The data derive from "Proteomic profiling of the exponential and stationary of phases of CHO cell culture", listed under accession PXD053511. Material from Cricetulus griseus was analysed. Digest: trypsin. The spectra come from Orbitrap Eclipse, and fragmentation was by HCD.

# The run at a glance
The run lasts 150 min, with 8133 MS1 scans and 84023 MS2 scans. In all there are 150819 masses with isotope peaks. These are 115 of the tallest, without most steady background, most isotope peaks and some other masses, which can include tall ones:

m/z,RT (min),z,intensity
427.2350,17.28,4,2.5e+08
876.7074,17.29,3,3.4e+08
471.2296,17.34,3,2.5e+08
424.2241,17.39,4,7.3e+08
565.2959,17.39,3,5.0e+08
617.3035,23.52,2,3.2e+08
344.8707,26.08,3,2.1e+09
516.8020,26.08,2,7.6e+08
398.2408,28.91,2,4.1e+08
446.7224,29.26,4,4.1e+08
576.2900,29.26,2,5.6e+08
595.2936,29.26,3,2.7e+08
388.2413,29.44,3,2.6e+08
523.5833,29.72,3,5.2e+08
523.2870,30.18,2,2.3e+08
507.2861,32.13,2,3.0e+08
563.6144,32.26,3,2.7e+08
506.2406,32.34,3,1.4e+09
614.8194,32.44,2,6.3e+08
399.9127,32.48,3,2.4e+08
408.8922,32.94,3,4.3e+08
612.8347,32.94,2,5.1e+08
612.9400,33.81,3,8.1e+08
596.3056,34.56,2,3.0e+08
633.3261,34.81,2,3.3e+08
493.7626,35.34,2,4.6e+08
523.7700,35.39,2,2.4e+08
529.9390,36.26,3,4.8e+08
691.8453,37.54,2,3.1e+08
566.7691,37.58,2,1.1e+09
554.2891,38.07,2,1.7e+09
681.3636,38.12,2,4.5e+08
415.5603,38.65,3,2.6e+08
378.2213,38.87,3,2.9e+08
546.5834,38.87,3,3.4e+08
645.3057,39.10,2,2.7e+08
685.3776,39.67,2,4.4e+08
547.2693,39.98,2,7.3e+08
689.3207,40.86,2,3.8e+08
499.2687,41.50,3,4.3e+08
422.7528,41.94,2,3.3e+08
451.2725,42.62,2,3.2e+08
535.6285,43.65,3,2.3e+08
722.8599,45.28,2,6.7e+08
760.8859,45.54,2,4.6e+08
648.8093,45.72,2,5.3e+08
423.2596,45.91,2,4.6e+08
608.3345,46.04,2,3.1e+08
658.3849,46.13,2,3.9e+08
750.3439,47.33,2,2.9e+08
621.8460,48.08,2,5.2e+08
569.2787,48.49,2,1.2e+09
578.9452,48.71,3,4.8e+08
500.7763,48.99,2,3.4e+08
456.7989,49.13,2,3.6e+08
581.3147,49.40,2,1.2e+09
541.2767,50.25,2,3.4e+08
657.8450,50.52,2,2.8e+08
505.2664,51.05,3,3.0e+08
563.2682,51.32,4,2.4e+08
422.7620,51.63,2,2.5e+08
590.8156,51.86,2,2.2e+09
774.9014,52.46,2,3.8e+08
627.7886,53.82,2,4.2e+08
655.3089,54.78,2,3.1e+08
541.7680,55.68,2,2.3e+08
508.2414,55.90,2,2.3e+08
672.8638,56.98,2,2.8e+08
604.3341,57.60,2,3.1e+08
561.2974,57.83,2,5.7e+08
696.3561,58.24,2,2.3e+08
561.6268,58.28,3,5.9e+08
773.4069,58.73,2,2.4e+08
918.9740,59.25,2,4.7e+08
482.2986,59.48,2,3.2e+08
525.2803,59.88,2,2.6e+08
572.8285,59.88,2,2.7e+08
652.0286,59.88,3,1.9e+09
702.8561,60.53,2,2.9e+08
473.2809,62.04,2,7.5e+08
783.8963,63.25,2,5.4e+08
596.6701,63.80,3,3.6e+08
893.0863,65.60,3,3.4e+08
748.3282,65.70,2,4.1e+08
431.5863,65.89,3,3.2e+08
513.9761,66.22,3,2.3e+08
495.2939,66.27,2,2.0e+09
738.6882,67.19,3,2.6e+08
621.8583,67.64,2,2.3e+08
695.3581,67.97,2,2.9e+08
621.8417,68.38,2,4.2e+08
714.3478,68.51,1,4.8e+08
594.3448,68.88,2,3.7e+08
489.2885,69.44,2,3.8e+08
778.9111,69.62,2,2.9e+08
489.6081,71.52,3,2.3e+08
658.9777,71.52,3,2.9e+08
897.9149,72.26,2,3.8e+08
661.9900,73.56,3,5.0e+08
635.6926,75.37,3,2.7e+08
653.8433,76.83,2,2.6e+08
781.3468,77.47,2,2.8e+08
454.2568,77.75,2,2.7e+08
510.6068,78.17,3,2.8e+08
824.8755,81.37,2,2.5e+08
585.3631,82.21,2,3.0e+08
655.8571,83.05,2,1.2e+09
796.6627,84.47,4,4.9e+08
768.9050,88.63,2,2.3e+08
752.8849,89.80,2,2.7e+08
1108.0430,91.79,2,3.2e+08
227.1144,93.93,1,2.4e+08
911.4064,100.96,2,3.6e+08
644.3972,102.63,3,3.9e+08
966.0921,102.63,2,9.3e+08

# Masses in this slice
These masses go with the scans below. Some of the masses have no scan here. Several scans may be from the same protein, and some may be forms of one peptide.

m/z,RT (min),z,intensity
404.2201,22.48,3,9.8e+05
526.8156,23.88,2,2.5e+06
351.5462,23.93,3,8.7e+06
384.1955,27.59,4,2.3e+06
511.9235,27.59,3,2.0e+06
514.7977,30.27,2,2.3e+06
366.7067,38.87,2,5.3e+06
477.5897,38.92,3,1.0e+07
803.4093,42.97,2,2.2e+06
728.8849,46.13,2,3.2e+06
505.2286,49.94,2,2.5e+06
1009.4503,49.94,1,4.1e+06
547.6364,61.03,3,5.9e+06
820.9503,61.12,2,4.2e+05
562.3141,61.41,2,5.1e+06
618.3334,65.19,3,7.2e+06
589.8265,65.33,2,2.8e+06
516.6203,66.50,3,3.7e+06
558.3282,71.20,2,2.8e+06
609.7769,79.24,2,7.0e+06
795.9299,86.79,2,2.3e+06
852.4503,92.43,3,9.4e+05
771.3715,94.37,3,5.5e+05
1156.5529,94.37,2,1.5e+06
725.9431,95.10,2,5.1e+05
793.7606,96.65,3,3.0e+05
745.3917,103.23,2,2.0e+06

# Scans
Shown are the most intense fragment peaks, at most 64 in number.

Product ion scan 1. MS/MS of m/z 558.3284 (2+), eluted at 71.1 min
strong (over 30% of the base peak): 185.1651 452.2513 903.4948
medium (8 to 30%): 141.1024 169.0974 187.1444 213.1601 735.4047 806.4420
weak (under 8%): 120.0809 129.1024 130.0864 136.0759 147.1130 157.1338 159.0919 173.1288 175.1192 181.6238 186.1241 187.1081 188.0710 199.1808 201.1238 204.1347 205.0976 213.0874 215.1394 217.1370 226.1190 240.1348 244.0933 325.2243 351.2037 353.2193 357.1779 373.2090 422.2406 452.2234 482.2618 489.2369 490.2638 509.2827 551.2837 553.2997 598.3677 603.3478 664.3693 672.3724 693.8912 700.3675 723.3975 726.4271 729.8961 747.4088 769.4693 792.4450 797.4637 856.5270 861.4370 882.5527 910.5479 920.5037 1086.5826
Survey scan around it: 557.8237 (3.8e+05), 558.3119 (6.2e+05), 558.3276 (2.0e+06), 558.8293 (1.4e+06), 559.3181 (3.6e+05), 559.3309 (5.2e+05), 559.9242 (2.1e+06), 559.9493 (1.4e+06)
What each peak is: 120.08 [F immonium]; 129.10 [y1-H2O]; 130.09 [y1-NH3]; 141.10 [PA-CO internal]; 147.11 [y1]; 169.10 [PA internal]; 185.17 [a2]; 186.12 [y2-H2O]; 187.11 [y2-NH3]; 204.13 [y2]; 205.10 [FG internal]; 213.16 [b2]; 240.13 [PAA internal]; 351.20 [y3]; 353.22 [IPAA internal]; 422.24 [y4]; 452.25 [y9++]; 482.26 [PAALE internal]; 551.28 [y5]; 553.30 [PAALEA internal]; 664.37 [y6]; 735.40 [y7]; 806.44 [y8]; 903.49 [y9]
ID: VIPAALEAFGK
Estimated confidence: very strong
Also possible: none in contention

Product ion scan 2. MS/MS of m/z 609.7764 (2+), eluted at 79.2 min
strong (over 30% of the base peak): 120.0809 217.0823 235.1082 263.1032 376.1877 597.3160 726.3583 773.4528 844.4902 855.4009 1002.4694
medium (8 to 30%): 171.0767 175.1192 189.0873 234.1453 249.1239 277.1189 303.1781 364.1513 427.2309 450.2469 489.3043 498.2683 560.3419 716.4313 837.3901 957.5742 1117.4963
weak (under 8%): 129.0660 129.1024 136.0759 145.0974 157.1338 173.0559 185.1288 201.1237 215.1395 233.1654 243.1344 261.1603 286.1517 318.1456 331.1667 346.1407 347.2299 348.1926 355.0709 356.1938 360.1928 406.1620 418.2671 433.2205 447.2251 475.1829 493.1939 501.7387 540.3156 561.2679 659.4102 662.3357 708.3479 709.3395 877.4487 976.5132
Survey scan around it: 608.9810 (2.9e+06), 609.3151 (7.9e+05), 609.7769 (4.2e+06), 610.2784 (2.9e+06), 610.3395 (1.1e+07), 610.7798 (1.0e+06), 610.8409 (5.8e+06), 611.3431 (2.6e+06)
What each peak is: 120.08 [F immonium]; 175.12 [y1]; 189.09 [a2]; 217.08 [b2]; 249.12 [FE-CO internal]; 277.12 [FE internal]; 286.15 [y2-NH3]; 303.18 [y2]; 346.14 [b3-H2O]; 364.15 [b3]; 406.16 [FEE internal]; 433.22 [y3-NH3]; 450.25 [y3]; 475.18 [b4-H2O]; 493.19 [b4]; 501.74 [y7++]; 597.32 [y4]; 708.35 [y5-H2O]; 726.36 [y5]; 837.39 [y6-H2O]; 855.40 [y6]; 1002.47 [y7]; 1117.50 [y8]
ID: TDFEEFFQR
Estimated confidence: very strong
Also possible: none in contention
Probably co-isolated: DFLAGGVAAAISK (2+, m/z 610.34): 234.15 [y2]; 263.10 [b2]; 347.23 [y3]; 376.19 [b3]; 418.27 [y4]; 447.23 [b4]; 489.30 [y5]; 560.34 [y6]; 561.27 [b6]; 659.41 [y7]; 716.43 [y8]; 773.45 [y9]; 844.49 [y10]; 957.57 [y11]

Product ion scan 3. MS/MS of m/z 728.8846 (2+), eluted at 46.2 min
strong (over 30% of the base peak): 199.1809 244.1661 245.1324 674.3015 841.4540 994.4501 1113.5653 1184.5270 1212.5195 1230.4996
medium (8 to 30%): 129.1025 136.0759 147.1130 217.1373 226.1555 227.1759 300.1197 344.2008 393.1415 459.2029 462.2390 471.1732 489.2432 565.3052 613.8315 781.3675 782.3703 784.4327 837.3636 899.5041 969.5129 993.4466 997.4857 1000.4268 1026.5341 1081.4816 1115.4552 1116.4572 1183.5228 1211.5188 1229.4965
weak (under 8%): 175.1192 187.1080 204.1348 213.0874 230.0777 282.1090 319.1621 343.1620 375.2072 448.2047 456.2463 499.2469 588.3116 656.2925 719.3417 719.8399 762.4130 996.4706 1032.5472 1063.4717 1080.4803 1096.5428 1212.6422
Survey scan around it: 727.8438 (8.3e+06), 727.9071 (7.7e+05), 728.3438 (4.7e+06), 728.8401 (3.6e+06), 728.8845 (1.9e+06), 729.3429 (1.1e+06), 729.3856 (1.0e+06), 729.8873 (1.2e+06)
What each peak is: 175.12 [y1]; 217.14 [a2]; 245.13 [b2]; 343.16 [VEN internal]; 344.20 [b3]; 489.24 [y4]; 588.31 [y5]; 784.43 [y7]; 841.45 [y8]; 969.51 [y9]; 1026.53 [y10]; 1096.54 [y11-NH3]; 1113.57 [y11]; 1212.64 [y12]
ID: MLVSGQGPVVENAR
Estimated confidence: very strong
Also possible: none in contention
Probably co-isolated: IINDYYPEEDGK (2+, m/z 728.34): 147.11 [y1]; 204.13 [y2]; 227.18 [b2]; 319.16 [y3]; 448.20 [y4]; 456.25 [b4]; 674.30 [y6]; 782.37 [b6]; 837.36 [y7]; 1000.43 [y8]; 1115.46 [y9]; 1229.50 [y10]

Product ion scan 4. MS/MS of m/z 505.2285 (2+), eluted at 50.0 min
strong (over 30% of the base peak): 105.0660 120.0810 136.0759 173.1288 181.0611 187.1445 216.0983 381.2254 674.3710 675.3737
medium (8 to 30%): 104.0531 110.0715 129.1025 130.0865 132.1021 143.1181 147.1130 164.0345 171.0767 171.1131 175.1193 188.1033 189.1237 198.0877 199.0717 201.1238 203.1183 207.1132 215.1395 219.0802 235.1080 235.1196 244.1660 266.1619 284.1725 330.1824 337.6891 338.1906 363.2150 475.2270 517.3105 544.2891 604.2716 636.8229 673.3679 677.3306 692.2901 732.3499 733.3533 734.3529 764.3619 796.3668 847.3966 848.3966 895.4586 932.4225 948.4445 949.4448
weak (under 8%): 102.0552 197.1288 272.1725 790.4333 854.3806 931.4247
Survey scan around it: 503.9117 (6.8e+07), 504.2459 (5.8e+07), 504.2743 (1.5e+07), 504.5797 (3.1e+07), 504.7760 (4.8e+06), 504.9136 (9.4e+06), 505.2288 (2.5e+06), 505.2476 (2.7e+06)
What each peak is: 102.06 [E immonium]; 132.10 [y1]; 136.08 [Y immonium]; 171.11 [a2]; 189.12 [y2]; 692.29 [b6]
ID: TPTYNDEGL
Estimated confidence: strong
Also possible: none in contention

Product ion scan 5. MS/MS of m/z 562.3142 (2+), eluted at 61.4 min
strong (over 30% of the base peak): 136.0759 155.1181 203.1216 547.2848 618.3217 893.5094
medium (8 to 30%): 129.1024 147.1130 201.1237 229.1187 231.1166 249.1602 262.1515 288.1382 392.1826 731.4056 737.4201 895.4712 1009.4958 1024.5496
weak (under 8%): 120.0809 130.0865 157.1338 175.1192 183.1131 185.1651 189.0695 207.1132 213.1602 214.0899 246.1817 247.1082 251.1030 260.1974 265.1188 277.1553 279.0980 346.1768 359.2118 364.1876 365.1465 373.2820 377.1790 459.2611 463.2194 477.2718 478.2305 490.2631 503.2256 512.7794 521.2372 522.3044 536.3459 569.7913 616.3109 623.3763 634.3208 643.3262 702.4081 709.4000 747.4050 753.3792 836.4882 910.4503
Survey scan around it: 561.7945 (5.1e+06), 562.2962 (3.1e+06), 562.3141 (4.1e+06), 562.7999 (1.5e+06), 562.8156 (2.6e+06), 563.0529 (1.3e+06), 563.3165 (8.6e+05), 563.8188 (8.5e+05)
What each peak is: 129.10 [y1-H2O]; 130.09 [y1-NH3]; 136.08 [Y immonium]; 147.11 [y1]; 189.07 [MG internal]; 203.12 [a2]; 231.12 [b2]; 249.16 [YI-CO internal]; 251.10 [SY internal]; 260.20 [y2]; 277.16 [YI internal]; 288.14 [b3]; 346.18 [SYI-H2O internal]; 364.19 [SYI internal]; 365.15 [NSY internal]; 373.28 [y3]; 477.27 [SYIL internal]; 478.23 [NSYI internal]; 512.78 [y9++]; 536.35 [y4]; 623.38 [y5]; 737.42 [y6]; 836.49 [y7]; 893.51 [y8]; 1024.55 [y9]
ID: VMGVNSYILK
Estimated confidence: very strong
Also possible: none in contention
Probably co-isolated: IDYIAGLDSR (2+, m/z 561.79): 175.12 [y1]; 229.12 [b2]; 262.15 [y2]; 377.18 [y3]; 392.18 [b3]; 490.26 [y4]; 547.28 [y5]; 618.32 [y6]; 731.41 [y7]; 1009.50 [y9]

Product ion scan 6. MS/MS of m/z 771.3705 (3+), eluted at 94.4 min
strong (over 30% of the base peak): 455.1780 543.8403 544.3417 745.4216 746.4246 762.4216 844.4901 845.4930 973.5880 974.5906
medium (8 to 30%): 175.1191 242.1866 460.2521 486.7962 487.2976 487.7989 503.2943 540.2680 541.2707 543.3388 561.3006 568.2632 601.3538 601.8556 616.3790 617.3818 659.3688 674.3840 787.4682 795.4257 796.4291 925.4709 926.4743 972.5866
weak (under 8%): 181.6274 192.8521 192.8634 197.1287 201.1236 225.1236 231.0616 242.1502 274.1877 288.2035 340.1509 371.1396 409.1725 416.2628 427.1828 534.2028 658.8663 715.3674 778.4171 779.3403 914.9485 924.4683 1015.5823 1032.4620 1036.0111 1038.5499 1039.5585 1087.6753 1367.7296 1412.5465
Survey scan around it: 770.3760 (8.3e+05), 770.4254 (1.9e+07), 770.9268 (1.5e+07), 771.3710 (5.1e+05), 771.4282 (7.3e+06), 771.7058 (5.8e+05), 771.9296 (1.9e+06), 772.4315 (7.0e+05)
What each peak is: 175.12 [y1]; 274.19 [y2]; 371.14 [b3-NH3]; 460.25 [y4]; 534.20 [b4-NH3]; 561.30 [y5]; 674.38 [y6]; 779.34 [b6]; 787.47 [y7]; 1015.58 [y9]; 1412.55 [b12]
ID: QMQYLDSMNGEDLLLTGEVR
Estimated confidence: strong
Also possible: none in contention

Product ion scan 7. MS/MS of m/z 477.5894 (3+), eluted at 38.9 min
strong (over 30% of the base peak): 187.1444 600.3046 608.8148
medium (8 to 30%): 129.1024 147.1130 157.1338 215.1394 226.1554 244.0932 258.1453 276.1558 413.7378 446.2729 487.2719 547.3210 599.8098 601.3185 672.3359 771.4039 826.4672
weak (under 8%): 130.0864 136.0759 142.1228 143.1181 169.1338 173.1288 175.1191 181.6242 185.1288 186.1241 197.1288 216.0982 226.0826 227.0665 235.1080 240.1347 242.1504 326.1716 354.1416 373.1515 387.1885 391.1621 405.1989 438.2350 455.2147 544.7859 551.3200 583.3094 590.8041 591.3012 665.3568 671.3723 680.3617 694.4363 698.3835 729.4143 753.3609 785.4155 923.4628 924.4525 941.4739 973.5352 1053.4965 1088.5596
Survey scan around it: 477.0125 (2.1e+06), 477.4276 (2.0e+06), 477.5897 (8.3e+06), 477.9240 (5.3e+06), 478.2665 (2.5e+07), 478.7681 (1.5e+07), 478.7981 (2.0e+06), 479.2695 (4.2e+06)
What each peak is: 129.10 [y1-H2O]; 130.09 [y1-NH3]; 147.11 [y1]; 187.14 [a2]; 197.13 [b2-H2O]; 215.14 [b2]; 216.10 [QD-CO internal]; 226.16 [PK internal]; 242.15 [IQ internal]; 244.09 [QD internal]; 258.15 [y2-H2O]; 276.16 [y2]; 326.17 [b3-NH3]; 387.19 [y3-H2O]; 391.16 [QDF internal]; 405.20 [y3]; 413.74 [y7++]; 455.21 [PVEE internal]; 487.27 [y8++]; 544.79 [y9++]; 551.32 [PKPVE internal]; 583.31 [y5-H2O]; 599.81 [y10-H2O++]; 600.30 [y10-NH3++]; 601.32 [y5]; 608.81 [y10++]; 665.36 [y11++]; 680.36 [PKPVEE internal]; 729.41 [y6]; 826.47 [y7]; 973.54 [y8]; 1088.56 [y9]
ID: TIQDFPKPVEEK
Estimated confidence: very strong
Also possible: none in contention

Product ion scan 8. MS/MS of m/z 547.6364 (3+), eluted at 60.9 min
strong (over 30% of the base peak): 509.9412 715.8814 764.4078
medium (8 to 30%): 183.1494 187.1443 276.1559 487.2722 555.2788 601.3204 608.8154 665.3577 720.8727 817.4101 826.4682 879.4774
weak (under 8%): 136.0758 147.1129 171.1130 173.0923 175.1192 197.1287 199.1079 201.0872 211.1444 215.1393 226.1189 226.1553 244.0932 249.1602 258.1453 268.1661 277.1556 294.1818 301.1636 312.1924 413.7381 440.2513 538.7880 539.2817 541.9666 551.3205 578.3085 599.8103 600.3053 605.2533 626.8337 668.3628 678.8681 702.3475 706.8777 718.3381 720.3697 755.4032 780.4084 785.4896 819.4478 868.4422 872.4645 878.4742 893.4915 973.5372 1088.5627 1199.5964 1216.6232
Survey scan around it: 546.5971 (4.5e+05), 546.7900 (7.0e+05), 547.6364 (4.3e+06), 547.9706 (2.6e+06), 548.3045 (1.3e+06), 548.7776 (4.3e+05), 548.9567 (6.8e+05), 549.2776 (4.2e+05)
Compared with scan 7, the neutral mass is about 210.14 Da heavier. The peaks in common include that scan's y5, y7, y7++, y8, y8++, y9, y10++ and y11++.
What each peak is: 147.11 [y1]; 171.11 [PT-CO internal]; 183.15 [a2]; 187.14 [TI-CO internal]; 197.13 [PV internal]; 199.11 [PT internal]; 211.14 [b2]; 215.14 [TI internal]; 226.16 [PK internal]; 244.09 [QD internal]; 258.15 [y2-H2O]; 276.16 [y2]; 294.18 [b3-H2O]; 301.16 [y5++]; 312.19 [b3]; 413.74 [y7++]; 440.25 [PTIQ internal]; 487.27 [y8++]; 509.94 [y13+++]; 551.32 [PKPVE internal]; 555.28 [PTIQD internal]; 599.81 [y10-H2O++]; 600.31 [y10-NH3++]; 601.32 [y5]; 608.82 [y10++]; 665.36 [y11++]; 668.36 [b6]; 702.35 [PTIQDF internal]; 706.88 [y12-H2O++]; 715.88 [y12++]; 755.40 [y13-H2O++]; 764.41 [y13++]; 826.47 [y7]; 973.54 [y8]; 1088.56 [y9]; 1199.60 [y10-NH3]; 1216.62 [y10]
ID: LPTIQDFPKPVEEK
Estimated confidence: very strong
Also possible: none in contention

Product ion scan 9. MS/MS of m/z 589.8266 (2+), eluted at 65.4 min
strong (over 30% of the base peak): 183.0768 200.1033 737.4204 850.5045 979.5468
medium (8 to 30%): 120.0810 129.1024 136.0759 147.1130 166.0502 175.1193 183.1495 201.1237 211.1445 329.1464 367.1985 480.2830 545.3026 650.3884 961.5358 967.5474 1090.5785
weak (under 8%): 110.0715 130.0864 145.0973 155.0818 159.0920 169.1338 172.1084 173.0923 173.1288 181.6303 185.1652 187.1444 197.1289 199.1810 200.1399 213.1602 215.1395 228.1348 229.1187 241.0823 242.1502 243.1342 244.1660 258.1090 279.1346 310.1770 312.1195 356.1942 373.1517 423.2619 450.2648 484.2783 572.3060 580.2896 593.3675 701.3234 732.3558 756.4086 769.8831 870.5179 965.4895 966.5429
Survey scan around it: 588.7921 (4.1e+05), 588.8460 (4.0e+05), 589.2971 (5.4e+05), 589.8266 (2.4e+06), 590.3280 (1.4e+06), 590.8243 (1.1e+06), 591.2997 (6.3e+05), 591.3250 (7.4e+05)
What each peak is: 129.10 [y1-H2O]; 130.09 [y1-NH3]; 136.08 [Y immonium]; 147.11 [y1]; 172.11 [a2]; 173.13 [LS-CO internal]; 183.08 [b2-NH3]; 200.10 [b2]; 201.12 [LS internal]; 215.14 [EL-CO internal]; 243.13 [EL internal]; 258.11 [QE internal]; 310.18 [y2]; 312.12 [b3-NH3]; 329.15 [b3]; 367.20 [y3]; 480.28 [y4]; 545.30 [y10-H2O++]; 593.37 [y5]; 650.39 [y6]; 737.42 [y7]; 850.50 [y8]; 961.54 [y9-H2O]; 979.55 [y9]; 1090.58 [y10-NH3]
ID: AQELSGLLGYK
Estimated confidence: very strong
Also possible: none in contention

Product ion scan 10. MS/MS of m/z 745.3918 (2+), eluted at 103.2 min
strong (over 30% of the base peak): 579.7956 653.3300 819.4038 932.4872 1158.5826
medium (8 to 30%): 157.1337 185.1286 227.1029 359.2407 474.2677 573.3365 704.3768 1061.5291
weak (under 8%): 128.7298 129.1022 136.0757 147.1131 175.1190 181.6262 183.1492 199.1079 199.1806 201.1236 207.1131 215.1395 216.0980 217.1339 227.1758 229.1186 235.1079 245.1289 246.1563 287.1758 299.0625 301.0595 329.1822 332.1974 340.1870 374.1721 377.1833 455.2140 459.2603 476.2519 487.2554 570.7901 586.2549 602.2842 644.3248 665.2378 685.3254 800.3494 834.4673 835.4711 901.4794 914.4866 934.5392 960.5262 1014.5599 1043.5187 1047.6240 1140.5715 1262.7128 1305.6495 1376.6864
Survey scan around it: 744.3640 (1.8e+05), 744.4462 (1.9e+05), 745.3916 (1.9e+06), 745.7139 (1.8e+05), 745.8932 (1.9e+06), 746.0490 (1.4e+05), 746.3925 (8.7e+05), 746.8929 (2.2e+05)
What each peak is: 157.13 [a2]; 175.12 [y1]; 185.13 [b2]; 199.11 [PE-CO internal]; 201.12 [LD-CO internal]; 217.13 [FP-CO internal]; 227.10 [PE internal]; 229.12 [LD internal]; 245.13 [FP internal]; 246.16 [y2]; 332.20 [b3]; 340.19 [PEL internal]; 359.24 [y3]; 374.17 [FPE internal]; 455.21 [PELD internal]; 474.27 [y4]; 487.26 [FPEL internal]; 570.79 [y10-H2O++]; 573.34 [y5]; 579.80 [y10++]; 586.25 [PELDM internal]; 644.32 [y11-H2O++]; 653.33 [y11++]; 685.33 [PELDMV internal]; 704.38 [y6]; 819.40 [y7]; 932.49 [y8]; 1043.52 [y9-H2O]; 1061.53 [y9]; 1140.57 [y10-H2O]; 1158.58 [y10]; 1305.65 [y11]; 1376.69 [y12]
ID: LAFPELDMVDLAR
Estimated confidence: very strong
Also possible: none in contention

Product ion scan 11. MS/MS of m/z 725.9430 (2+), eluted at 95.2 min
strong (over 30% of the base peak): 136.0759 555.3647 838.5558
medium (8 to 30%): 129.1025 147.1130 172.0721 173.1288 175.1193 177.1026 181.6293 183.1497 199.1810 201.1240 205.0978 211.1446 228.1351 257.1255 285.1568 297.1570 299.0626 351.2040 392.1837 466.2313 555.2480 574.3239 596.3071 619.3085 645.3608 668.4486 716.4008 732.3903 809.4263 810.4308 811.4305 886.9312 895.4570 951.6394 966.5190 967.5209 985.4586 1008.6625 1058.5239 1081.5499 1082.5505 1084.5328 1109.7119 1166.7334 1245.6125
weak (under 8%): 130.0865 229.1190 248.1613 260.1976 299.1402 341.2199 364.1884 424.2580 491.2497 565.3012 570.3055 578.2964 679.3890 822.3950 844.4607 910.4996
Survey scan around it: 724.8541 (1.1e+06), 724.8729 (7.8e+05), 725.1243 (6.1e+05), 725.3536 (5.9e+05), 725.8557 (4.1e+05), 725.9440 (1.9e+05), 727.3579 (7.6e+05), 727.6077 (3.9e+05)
What each peak is: 172.07 [b2]; 175.12 [y1]; 285.16 [b3]; 341.22 [GLLG internal]; 555.36 [y5]; 596.31 [b7-NH3]; 668.45 [y6]; 838.56 [y8]; 951.64 [y9]; 1008.66 [y10]; 1109.71 [y11]; 1166.73 [y12]
ID: GNIGTGLLGLPLAVR
Estimated confidence: very strong
Also possible: none in contention
Probably co-isolated: GFYDGVMLVDGFK (2+, m/z 724.35): 147.11 [y1]; 205.10 [b2]; 351.20 [y3]; 466.23 [y4]; 565.30 [y5]; 809.43 [y7]

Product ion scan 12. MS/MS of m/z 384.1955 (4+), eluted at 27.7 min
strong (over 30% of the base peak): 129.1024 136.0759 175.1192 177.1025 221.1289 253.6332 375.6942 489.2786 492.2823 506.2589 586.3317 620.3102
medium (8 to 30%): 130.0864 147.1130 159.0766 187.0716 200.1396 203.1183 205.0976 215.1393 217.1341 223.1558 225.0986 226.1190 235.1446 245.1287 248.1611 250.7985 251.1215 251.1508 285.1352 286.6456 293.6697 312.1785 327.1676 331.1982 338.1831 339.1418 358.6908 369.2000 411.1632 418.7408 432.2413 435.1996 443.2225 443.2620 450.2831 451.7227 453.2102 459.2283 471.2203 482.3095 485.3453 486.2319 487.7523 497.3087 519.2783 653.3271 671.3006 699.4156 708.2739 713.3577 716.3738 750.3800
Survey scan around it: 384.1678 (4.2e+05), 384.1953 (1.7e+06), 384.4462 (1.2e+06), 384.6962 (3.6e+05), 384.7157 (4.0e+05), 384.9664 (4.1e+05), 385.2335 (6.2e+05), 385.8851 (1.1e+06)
What each peak is: 175.12 [y1]; 250.80 [y6+++]; 253.63 [y4++]; 312.18 [y2]; 327.17 [y5++]; 369.20 [y3]; 375.69 [y6++]; 443.22 [a6]; 453.21 [b6-H2O]; 471.22 [b6]; 487.75 [y8-H2O++]; 506.26 [y4]; 653.33 [y5]; 671.30 [b8]; 750.38 [y6]
ID: APTSGGAELPFHGHR
Estimated confidence: very strong
Also possible: none in contention

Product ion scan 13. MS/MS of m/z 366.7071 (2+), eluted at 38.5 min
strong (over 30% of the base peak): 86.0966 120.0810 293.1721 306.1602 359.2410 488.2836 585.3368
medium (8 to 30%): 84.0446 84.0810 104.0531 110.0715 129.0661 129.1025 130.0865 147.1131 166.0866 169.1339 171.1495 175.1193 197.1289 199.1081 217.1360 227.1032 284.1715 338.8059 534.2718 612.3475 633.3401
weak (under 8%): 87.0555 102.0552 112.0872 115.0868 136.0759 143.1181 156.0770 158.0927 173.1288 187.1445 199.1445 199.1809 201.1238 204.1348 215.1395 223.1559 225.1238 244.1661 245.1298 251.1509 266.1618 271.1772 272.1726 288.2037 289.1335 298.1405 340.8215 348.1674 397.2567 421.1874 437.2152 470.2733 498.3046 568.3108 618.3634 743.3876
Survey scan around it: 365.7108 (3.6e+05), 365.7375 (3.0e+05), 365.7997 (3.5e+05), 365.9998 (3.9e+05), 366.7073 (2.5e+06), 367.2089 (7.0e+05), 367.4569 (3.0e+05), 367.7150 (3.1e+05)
What each peak is: 84.08 [K-NH3 immonium]; 87.06 [N immonium]; 120.08 [F immonium]; 129.10 [y1-H2O]; 130.09 [y1-NH3]; 147.11 [y1]; 217.14 [a2]; 245.13 [b2]; 293.17 [y6++]; 488.28 [y5]; 568.31 [y6-NH3]; 585.34 [y6]
ID: FPAGNVK
Estimated confidence: very weak
Also possible: none in contention
Probably co-isolated: EILMNTLHK (3+, m/z 366.87): 284.17 [y2]; 397.26 [y3]; 498.30 [y4]; 612.35 [y5]; 743.39 [y6]

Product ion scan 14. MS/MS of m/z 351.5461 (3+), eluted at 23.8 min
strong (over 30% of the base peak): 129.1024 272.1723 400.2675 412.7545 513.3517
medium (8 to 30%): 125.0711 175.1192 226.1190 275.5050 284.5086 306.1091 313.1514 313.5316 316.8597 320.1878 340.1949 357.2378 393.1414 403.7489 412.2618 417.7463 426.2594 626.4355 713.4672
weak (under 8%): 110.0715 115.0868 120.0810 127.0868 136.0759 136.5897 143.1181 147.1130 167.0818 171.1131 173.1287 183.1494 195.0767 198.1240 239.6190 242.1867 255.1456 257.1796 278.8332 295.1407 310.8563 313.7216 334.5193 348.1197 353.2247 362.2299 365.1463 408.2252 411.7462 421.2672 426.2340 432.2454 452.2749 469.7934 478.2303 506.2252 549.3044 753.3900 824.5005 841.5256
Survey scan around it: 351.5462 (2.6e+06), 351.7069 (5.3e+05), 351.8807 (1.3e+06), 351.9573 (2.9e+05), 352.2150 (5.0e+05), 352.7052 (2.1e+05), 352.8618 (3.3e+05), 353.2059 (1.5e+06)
What each peak is: 136.59 [y2++]; 175.12 [y1]; 195.08 [b2-NH3]; 198.12 [PQ-CO internal]; 226.12 [PQ internal]; 242.19 [LK internal]; 255.15 [y2-NH3]; 257.18 [y4++]; 272.17 [y2]; 295.14 [PQS-H2O internal]; 313.15 [PQS internal]; 313.53 [y8+++]; 313.72 [y5++]; 357.24 [y6++]; 400.27 [y3]; 412.26 [y7-H2O++]; 412.75 [y7-NH3++]; 421.27 [y7++]; 426.23 [PQSI internal]; 469.79 [y8++]; 513.35 [y4]; 626.44 [y5]; 713.47 [y6]; 824.50 [y7-NH3]; 841.53 [y7]
ID: NPQSILKPR
Estimated confidence: very strong
Also possible: none in contention

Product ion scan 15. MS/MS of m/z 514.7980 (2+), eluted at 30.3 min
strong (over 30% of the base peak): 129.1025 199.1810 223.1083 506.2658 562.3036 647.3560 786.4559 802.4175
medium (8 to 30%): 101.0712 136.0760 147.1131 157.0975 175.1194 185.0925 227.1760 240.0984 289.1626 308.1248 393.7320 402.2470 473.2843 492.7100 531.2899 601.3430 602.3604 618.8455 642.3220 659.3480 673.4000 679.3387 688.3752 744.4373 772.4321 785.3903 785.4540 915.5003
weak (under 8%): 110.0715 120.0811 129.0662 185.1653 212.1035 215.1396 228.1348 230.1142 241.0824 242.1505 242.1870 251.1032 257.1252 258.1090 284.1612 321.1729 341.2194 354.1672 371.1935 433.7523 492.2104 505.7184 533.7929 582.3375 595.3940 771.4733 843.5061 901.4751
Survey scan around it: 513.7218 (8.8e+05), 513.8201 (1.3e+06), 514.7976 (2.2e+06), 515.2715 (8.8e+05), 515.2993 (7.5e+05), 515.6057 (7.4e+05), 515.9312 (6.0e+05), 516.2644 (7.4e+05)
What each peak is: 101.07 [Q immonium]; 175.12 [y1]; 199.18 [a2]; 227.18 [b2]; 341.22 [b3]; 473.28 [y4]; 601.34 [y5]; 688.38 [y6]; 785.39 [y7-NH3]; 802.42 [y7]; 915.50 [y8]
ID: LLNSQGQLR
Estimated confidence: very strong
Also possible: none in contention

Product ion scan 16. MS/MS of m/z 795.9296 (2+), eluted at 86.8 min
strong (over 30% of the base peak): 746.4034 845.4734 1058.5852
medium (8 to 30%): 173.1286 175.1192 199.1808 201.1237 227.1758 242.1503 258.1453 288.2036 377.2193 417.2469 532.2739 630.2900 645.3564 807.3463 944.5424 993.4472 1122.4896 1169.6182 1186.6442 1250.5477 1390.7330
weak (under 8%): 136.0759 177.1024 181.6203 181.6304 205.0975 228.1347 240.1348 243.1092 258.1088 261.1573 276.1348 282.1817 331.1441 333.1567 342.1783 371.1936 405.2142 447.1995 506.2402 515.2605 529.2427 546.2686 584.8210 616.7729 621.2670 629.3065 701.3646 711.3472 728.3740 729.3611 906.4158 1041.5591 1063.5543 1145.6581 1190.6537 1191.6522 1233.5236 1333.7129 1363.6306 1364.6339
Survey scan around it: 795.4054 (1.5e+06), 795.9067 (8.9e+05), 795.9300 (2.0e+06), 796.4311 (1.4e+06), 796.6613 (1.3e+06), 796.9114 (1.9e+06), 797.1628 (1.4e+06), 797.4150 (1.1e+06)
What each peak is: 173.13 [a2]; 175.12 [y1]; 177.10 [GF-CO internal]; 201.12 [b2]; 205.10 [GF internal]; 240.13 [b3-H2O]; 243.11 [QN internal]; 258.15 [b3]; 276.13 [FQ internal]; 288.20 [y2]; 333.16 [GFQ internal]; 342.18 [QNV internal]; 377.22 [a4]; 405.21 [b4]; 417.25 [y3]; 447.20 [GFQN internal]; 515.26 [b5-H2O]; 532.27 [y4]; 584.82 [y10-H2O++]; 629.31 [b6-H2O]; 630.29 [b6-NH3]; 645.36 [y5]; 728.37 [b7-H2O]; 729.36 [b7-NH3]; 746.40 [y6]; 845.47 [y7]; 944.54 [y8]; 1058.59 [y9]; 1169.62 [y10-NH3]; 1186.64 [y10]; 1333.71 [y11]; 1390.73 [y12]
ID: SLGFQNVVTIDELR
Estimated confidence: very strong
Also possible: none in contention
Probably co-isolated: LLIQESVWDEAMR (2+, m/z 795.41): 227.18 [b2]; 506.24 [y4]; 621.27 [y5]; 807.35 [y6]; 906.42 [y7]; 993.45 [y8]; 1122.49 [y9]; 1250.55 [y10]; 1363.63 [y11]

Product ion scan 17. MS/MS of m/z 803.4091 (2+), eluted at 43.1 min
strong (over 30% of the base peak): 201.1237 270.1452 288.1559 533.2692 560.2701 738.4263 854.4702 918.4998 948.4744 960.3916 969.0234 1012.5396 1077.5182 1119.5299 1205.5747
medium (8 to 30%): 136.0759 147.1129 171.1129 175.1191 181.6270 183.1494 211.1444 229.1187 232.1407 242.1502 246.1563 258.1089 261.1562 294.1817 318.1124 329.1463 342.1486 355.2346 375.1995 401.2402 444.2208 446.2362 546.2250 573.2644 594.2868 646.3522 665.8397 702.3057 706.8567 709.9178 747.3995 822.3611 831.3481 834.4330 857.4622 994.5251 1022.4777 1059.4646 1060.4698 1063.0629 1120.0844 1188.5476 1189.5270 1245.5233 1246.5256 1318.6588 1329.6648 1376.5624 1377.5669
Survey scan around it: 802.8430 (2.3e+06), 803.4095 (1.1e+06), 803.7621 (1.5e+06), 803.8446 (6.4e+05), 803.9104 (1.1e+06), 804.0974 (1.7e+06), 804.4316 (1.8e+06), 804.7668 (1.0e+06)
What each peak is: 147.11 [y1]; 261.16 [y2]; 270.15 [b3-H2O]; 288.16 [b3]; 355.23 [ILQ internal]; 375.20 [y3]; 401.24 [b4]; 446.24 [y4]; 533.27 [y5]; 594.29 [y11-H2O++]; 646.35 [y6]; 747.40 [y7]; 834.43 [y8]; 948.47 [y9]; 1077.52 [y10]; 1188.55 [y11-NH3]; 1205.57 [y11]; 1318.66 [y12]
ID: SSILQENSTLSANNK
Estimated confidence: very strong
Also possible: none in contention

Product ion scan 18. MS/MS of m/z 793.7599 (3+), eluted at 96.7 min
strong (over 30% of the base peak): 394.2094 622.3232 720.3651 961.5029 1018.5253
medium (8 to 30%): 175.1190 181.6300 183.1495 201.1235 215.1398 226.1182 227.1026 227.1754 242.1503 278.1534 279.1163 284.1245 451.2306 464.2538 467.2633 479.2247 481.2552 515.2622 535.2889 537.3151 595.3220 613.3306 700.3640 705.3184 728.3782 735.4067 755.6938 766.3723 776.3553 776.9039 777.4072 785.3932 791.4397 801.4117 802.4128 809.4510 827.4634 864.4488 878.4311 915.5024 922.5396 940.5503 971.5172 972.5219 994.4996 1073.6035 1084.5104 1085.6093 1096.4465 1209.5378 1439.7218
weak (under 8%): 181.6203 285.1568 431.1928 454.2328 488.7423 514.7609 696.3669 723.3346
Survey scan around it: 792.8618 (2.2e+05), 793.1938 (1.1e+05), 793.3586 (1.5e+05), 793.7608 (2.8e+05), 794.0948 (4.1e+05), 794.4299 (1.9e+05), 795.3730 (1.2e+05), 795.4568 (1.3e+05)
What each peak is: none
ID: none found

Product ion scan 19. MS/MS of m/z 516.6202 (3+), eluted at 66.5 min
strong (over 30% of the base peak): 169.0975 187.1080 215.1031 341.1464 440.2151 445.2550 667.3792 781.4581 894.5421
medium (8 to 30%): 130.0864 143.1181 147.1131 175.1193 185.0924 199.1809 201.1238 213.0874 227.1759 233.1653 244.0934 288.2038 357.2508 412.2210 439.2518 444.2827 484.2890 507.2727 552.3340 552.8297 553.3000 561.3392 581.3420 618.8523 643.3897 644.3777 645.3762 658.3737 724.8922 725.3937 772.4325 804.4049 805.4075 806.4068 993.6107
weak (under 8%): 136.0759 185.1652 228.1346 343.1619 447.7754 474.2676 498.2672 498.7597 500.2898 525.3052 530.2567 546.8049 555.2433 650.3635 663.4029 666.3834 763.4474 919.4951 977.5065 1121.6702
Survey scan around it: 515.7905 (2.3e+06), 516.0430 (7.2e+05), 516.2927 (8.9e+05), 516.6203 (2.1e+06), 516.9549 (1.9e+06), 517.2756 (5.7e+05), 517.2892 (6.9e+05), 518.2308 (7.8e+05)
What each peak is: 130.09 [y1-NH3]; 147.11 [y1]; 185.09 [SP internal]; 187.11 [a2]; 199.18 [IL-CO internal]; 201.12 [LS internal]; 213.09 [DP internal]; 215.10 [b2]; 227.18 [IL internal]; 228.13 [QV internal]; 244.09 [DQ internal]; 341.15 [PDQ internal]; 343.16 [DQV internal]; 357.25 [y3]; 440.22 [PDQV internal]; 444.28 [y4]; 445.26 [y12+++]; 447.78 [y8++]; 552.33 [y10-H2O++]; 552.83 [y10-NH3++]; 553.30 [PDQVI internal]; 555.24 [b5]; 561.34 [y10++]; 581.34 [y5]; 618.85 [y11++]; 650.36 [y6-H2O]; 658.37 [y12-H2O++]; 666.38 [PDQVIL internal]; 667.38 [y12++]; 724.89 [y13++]; 725.39 [y13++ isotope]; 763.45 [y7-H2O]; 781.46 [y7]; 894.54 [y8]; 993.61 [y9]; 1121.67 [y10]
ID: VDPDQVILSHSPLK
Estimated confidence: very strong
Also possible: none in contention

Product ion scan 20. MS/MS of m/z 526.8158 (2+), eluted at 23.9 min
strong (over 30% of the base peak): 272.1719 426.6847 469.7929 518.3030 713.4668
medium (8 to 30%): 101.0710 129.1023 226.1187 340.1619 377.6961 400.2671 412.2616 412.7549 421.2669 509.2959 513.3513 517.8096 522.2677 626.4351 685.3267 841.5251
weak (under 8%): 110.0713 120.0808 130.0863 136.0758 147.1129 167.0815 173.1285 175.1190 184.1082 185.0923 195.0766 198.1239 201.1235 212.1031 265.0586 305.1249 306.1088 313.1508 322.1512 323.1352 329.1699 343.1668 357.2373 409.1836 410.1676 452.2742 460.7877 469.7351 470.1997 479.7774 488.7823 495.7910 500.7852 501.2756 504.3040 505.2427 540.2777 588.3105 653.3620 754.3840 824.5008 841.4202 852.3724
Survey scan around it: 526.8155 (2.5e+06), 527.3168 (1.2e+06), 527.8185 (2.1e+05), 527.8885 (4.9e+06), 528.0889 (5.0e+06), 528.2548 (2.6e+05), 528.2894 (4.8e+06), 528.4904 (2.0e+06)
The same neutral mass as scan 14, at another charge and at about the same time. The peaks in common include that scan's y3, y4, y5, y6, y6++, y7, y7++ and y8++.
What each peak is: 101.07 [Q immonium]; 173.13 [SI-CO internal]; 175.12 [y1]; 184.11 [a2]; 195.08 [b2-NH3]; 198.12 [PQ-CO internal]; 201.12 [SI internal]; 212.10 [b2]; 226.12 [PQ internal]; 272.17 [y2]; 313.15 [PQS internal]; 322.15 [b3-H2O]; 323.14 [b3-NH3]; 340.16 [b3]; 357.24 [y6++]; 400.27 [y3]; 409.18 [b4-H2O]; 410.17 [b4-NH3]; 412.26 [y7-H2O++]; 412.75 [y7-NH3++]; 421.27 [y7++]; 460.79 [y8-H2O++]; 469.79 [y8++]; 513.35 [y4]; 517.81 [precursor-H2O++]; 518.30 [precursor-NH3++]; 522.27 [b5-H2O]; 540.28 [b5]; 626.44 [y5]; 653.36 [b6]; 713.47 [y6]; 824.50 [y7-NH3]; 841.53 [y7]
ID: NPQSILKPR
Estimated confidence: very strong
Also possible: none in contention

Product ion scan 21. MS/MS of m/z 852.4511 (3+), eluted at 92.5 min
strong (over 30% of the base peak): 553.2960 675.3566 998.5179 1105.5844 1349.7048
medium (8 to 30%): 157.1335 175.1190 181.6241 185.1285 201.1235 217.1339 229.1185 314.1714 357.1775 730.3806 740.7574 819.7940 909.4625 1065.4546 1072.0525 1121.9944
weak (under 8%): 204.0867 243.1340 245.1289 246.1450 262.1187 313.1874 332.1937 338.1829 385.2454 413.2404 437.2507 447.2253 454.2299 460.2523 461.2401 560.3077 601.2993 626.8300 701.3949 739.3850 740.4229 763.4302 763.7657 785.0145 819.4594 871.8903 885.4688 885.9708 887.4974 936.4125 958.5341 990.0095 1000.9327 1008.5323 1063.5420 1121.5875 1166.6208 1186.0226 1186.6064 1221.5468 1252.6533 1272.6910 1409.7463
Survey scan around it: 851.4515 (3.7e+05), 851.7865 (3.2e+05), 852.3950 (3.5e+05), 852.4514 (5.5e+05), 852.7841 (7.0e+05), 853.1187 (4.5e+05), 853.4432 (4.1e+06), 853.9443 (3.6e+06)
What each peak is: 157.13 [a2]; 185.13 [b2]; 314.17 [b3]; 332.19 [y3]; 385.25 [a4]; 413.24 [b4]; 460.25 [y4]; 560.31 [b5]; 701.39 [y6]; 885.47 [y17++]; 885.97 [y17++ isotope]; 887.50 [y8]; 958.53 [y9]; 990.01 [y19-NH3++]; 998.52 [y19++]; 1063.54 [y20-NH3++]; 1072.05 [y20++]; 1121.59 [y21++]; 1272.69 [y12]; 1409.75 [y13]
ID: ALEVFPEFAAAHSNLASVLQQQGK
Estimated confidence: very strong
Also possible: none in contention
Probably co-isolated: DLQPFPVC[Carbamidomethyl]QALVYR (2+, m/z 853.44): 175.12 [y1]; 229.12 [b2]; 338.18 [y2]; 357.18 [b3]; 437.25 [y3]; 454.23 [b4]; 601.30 [b5]; 909.46 [y7]; 1008.53 [y8]; 1105.58 [y9]; 1252.65 [y10]; 1349.70 [y11]

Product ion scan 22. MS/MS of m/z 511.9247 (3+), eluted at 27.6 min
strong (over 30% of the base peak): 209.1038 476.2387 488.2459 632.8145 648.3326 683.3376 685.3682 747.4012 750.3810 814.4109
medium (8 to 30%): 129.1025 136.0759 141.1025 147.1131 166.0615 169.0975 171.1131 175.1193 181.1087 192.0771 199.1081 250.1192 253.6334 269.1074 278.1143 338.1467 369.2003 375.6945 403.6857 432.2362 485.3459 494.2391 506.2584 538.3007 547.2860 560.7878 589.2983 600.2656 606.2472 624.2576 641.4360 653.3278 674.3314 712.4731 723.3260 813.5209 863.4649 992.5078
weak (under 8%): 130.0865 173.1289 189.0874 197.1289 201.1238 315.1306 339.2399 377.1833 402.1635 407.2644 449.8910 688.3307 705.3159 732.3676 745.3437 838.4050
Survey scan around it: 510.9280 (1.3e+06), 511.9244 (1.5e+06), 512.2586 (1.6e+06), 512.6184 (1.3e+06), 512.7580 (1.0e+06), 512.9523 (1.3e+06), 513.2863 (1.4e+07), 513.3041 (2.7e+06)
Same neutral mass as scan 12, in a different charge state and at about the same time. Shared peaks include that scan's y1, y3, y4, y4++, y5, y6 and y6++.
What each peak is: 141.10 [a2]; 169.10 [b2]; 175.12 [y1]; 253.63 [y4++]; 315.13 [GGAE internal]; 369.20 [y3]; 375.69 [y6++]; 432.24 [y7++]; 488.25 [y8-NH3++]; 506.26 [y4]; 560.79 [y10++]; 589.30 [y11++]; 632.81 [y12++]; 653.33 [y5]; 674.33 [y13-H2O++]; 683.34 [y13++]; 750.38 [y6]; 863.46 [y7]; 992.51 [y8]
ID: APTSGGAELPFHGHR
Estimated confidence: very strong
Also possible: none in contention
Probably co-isolated: MHGGGPSVTAGVPLKK (3+, m/z 512.62): 147.11 [y1]; 269.11 [b2]; 485.35 [y4]; 624.26 [b7]; 641.44 [y6]; 712.47 [y7]; 723.33 [b8]; 813.52 [y8]

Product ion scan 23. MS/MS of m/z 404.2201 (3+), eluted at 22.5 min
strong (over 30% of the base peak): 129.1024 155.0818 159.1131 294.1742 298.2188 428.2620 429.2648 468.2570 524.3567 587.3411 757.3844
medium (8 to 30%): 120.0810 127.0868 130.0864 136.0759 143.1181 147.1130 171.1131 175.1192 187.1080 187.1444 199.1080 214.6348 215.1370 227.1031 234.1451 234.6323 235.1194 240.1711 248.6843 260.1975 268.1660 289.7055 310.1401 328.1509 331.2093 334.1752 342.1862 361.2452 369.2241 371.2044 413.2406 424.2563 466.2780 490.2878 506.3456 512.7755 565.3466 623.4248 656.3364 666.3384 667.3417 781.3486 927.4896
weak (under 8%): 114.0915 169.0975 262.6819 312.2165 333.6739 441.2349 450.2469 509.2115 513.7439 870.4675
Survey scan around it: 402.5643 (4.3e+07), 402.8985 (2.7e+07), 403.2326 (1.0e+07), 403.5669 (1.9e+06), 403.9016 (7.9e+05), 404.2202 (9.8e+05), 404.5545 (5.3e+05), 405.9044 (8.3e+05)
What each peak is: 129.10 [y1-H2O]; 130.09 [y1-NH3]; 147.11 [y1]; 159.11 [a2]; 169.10 [b2-H2O]; 187.11 [b2]; 234.15 [y2]; 234.63 [y4++]; 268.17 [PGI internal]; 342.19 [y10+++]; 371.20 [y3]; 450.25 [y4-H2O]; 468.26 [y4]; 512.78 [y10++]; 656.34 [y6]; 757.38 [y7]; 870.47 [y8]; 927.49 [y9]
ID: SVPGITSTPHSK
Estimated confidence: very strong
Also possible: none in contention
Probably co-isolated: KKVPAVPETLK (3+, m/z 403.92): 260.20 [y2]; 361.25 [y3]; 490.29 [y4]; 524.36 [b5]; 587.34 [y5]; 623.42 [b6]

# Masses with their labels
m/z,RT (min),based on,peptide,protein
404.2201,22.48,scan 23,SVPGITSTPHSK,Palm2akap2
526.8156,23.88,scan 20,NPQSILKPR,Ubiquinol-cytochrome-c reductase complex assembly factor 1 isoform X3 (A0A9J7G822)
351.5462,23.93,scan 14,NPQSILKPR,Ubiquinol-cytochrome-c reductase complex assembly factor 1 isoform X3 (A0A9J7G822)
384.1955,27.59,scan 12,APTSGGAELPFHGHR,Hdhd5
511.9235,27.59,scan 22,APTSGGAELPFHGHR,Hdhd5
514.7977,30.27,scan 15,LLNSQGQLR,Hdhd5
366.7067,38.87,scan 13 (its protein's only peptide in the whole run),FPAGNVK (only a guess),"Zbbx, if the peptide is right (rests on one peptide)"
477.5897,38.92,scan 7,TIQDFPKPVEEK,Ubiquinol-cytochrome-c reductase complex assembly factor 1 isoform X3 (A0A9J7G822)
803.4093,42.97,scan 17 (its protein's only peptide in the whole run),SSILQENSTLSANNK,Usp3 (rests on one peptide)
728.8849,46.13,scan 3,MLVSGQGPVVENAR,Hdhd5
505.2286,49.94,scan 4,TPTYNDEGL,Ubiquinol-cytochrome-c reductase complex assembly factor 1 isoform X3 (A0A9J7G822)
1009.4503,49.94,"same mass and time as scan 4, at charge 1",TPTYNDEGL,Ubiquinol-cytochrome-c reductase complex assembly factor 1 isoform X3 (A0A9J7G822)
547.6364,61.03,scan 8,LPTIQDFPKPVEEK,Ubiquinol-cytochrome-c reductase complex assembly factor 1 isoform X3 (A0A9J7G822)
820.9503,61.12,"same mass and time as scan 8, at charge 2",LPTIQDFPKPVEEK,Ubiquinol-cytochrome-c reductase complex assembly factor 1 isoform X3 (A0A9J7G822)
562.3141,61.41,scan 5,VMGVNSYILK,Ubiquinol-cytochrome-c reductase complex assembly factor 1 isoform X3 (A0A9J7G822)
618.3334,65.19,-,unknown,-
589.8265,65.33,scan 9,AQELSGLLGYK,Hdhd5
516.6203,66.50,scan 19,VDPDQVILSHSPLK,Hdhd5
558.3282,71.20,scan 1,VIPAALEAFGK,Hdhd5
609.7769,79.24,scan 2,TDFEEFFQR,Ubiquinol-cytochrome-c reductase complex assembly factor 1 isoform X3 (A0A9J7G822)
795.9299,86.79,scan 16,SLGFQNVVTIDELR,Hdhd5
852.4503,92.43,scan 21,ALEVFPEFAAAHSNLASVLQQQGK,Ogt
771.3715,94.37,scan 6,QMQYLDSMNGEDLLLTGEVR,Ubiquinol-cytochrome-c reductase complex assembly factor 1 isoform X3 (A0A9J7G822)
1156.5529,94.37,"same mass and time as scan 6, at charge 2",QMQYLDSMNGEDLLLTGEVR,Ubiquinol-cytochrome-c reductase complex assembly factor 1 isoform X3 (A0A9J7G822)
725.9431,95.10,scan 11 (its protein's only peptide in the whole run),GNIGTGLLGLPLAVR,Proton-coupled amino acid transporter 1 isoform X2 (A0A8C2LND4) (rests on one peptide)
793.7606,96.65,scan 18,unknown,-
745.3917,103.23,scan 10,LAFPELDMVDLAR,Hdhd5

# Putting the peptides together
- Scans 1, 3, 9, 10, 12, 15, 16, 19 and 22: 8 peptides of Haloacid dehalogenase-like hydrolase domain-containing 5 isoform X3 (Hdhd5, A0A9J7GFF1). These scans cover residues 63-82, 100-124, 134-174 and 399-413 of its 445 residues.
- Scans 2, 4, 5, 6, 7, 8, 14 and 20: 7 peptides of Ubiquinol-cytochrome-c reductase complex assembly factor 1 isoform X3 (LOC100754679, A0A9J7G822). These scans cover residues 98-111, 150-158, 211-220, 277-296 and 304-321 of its 321 residues.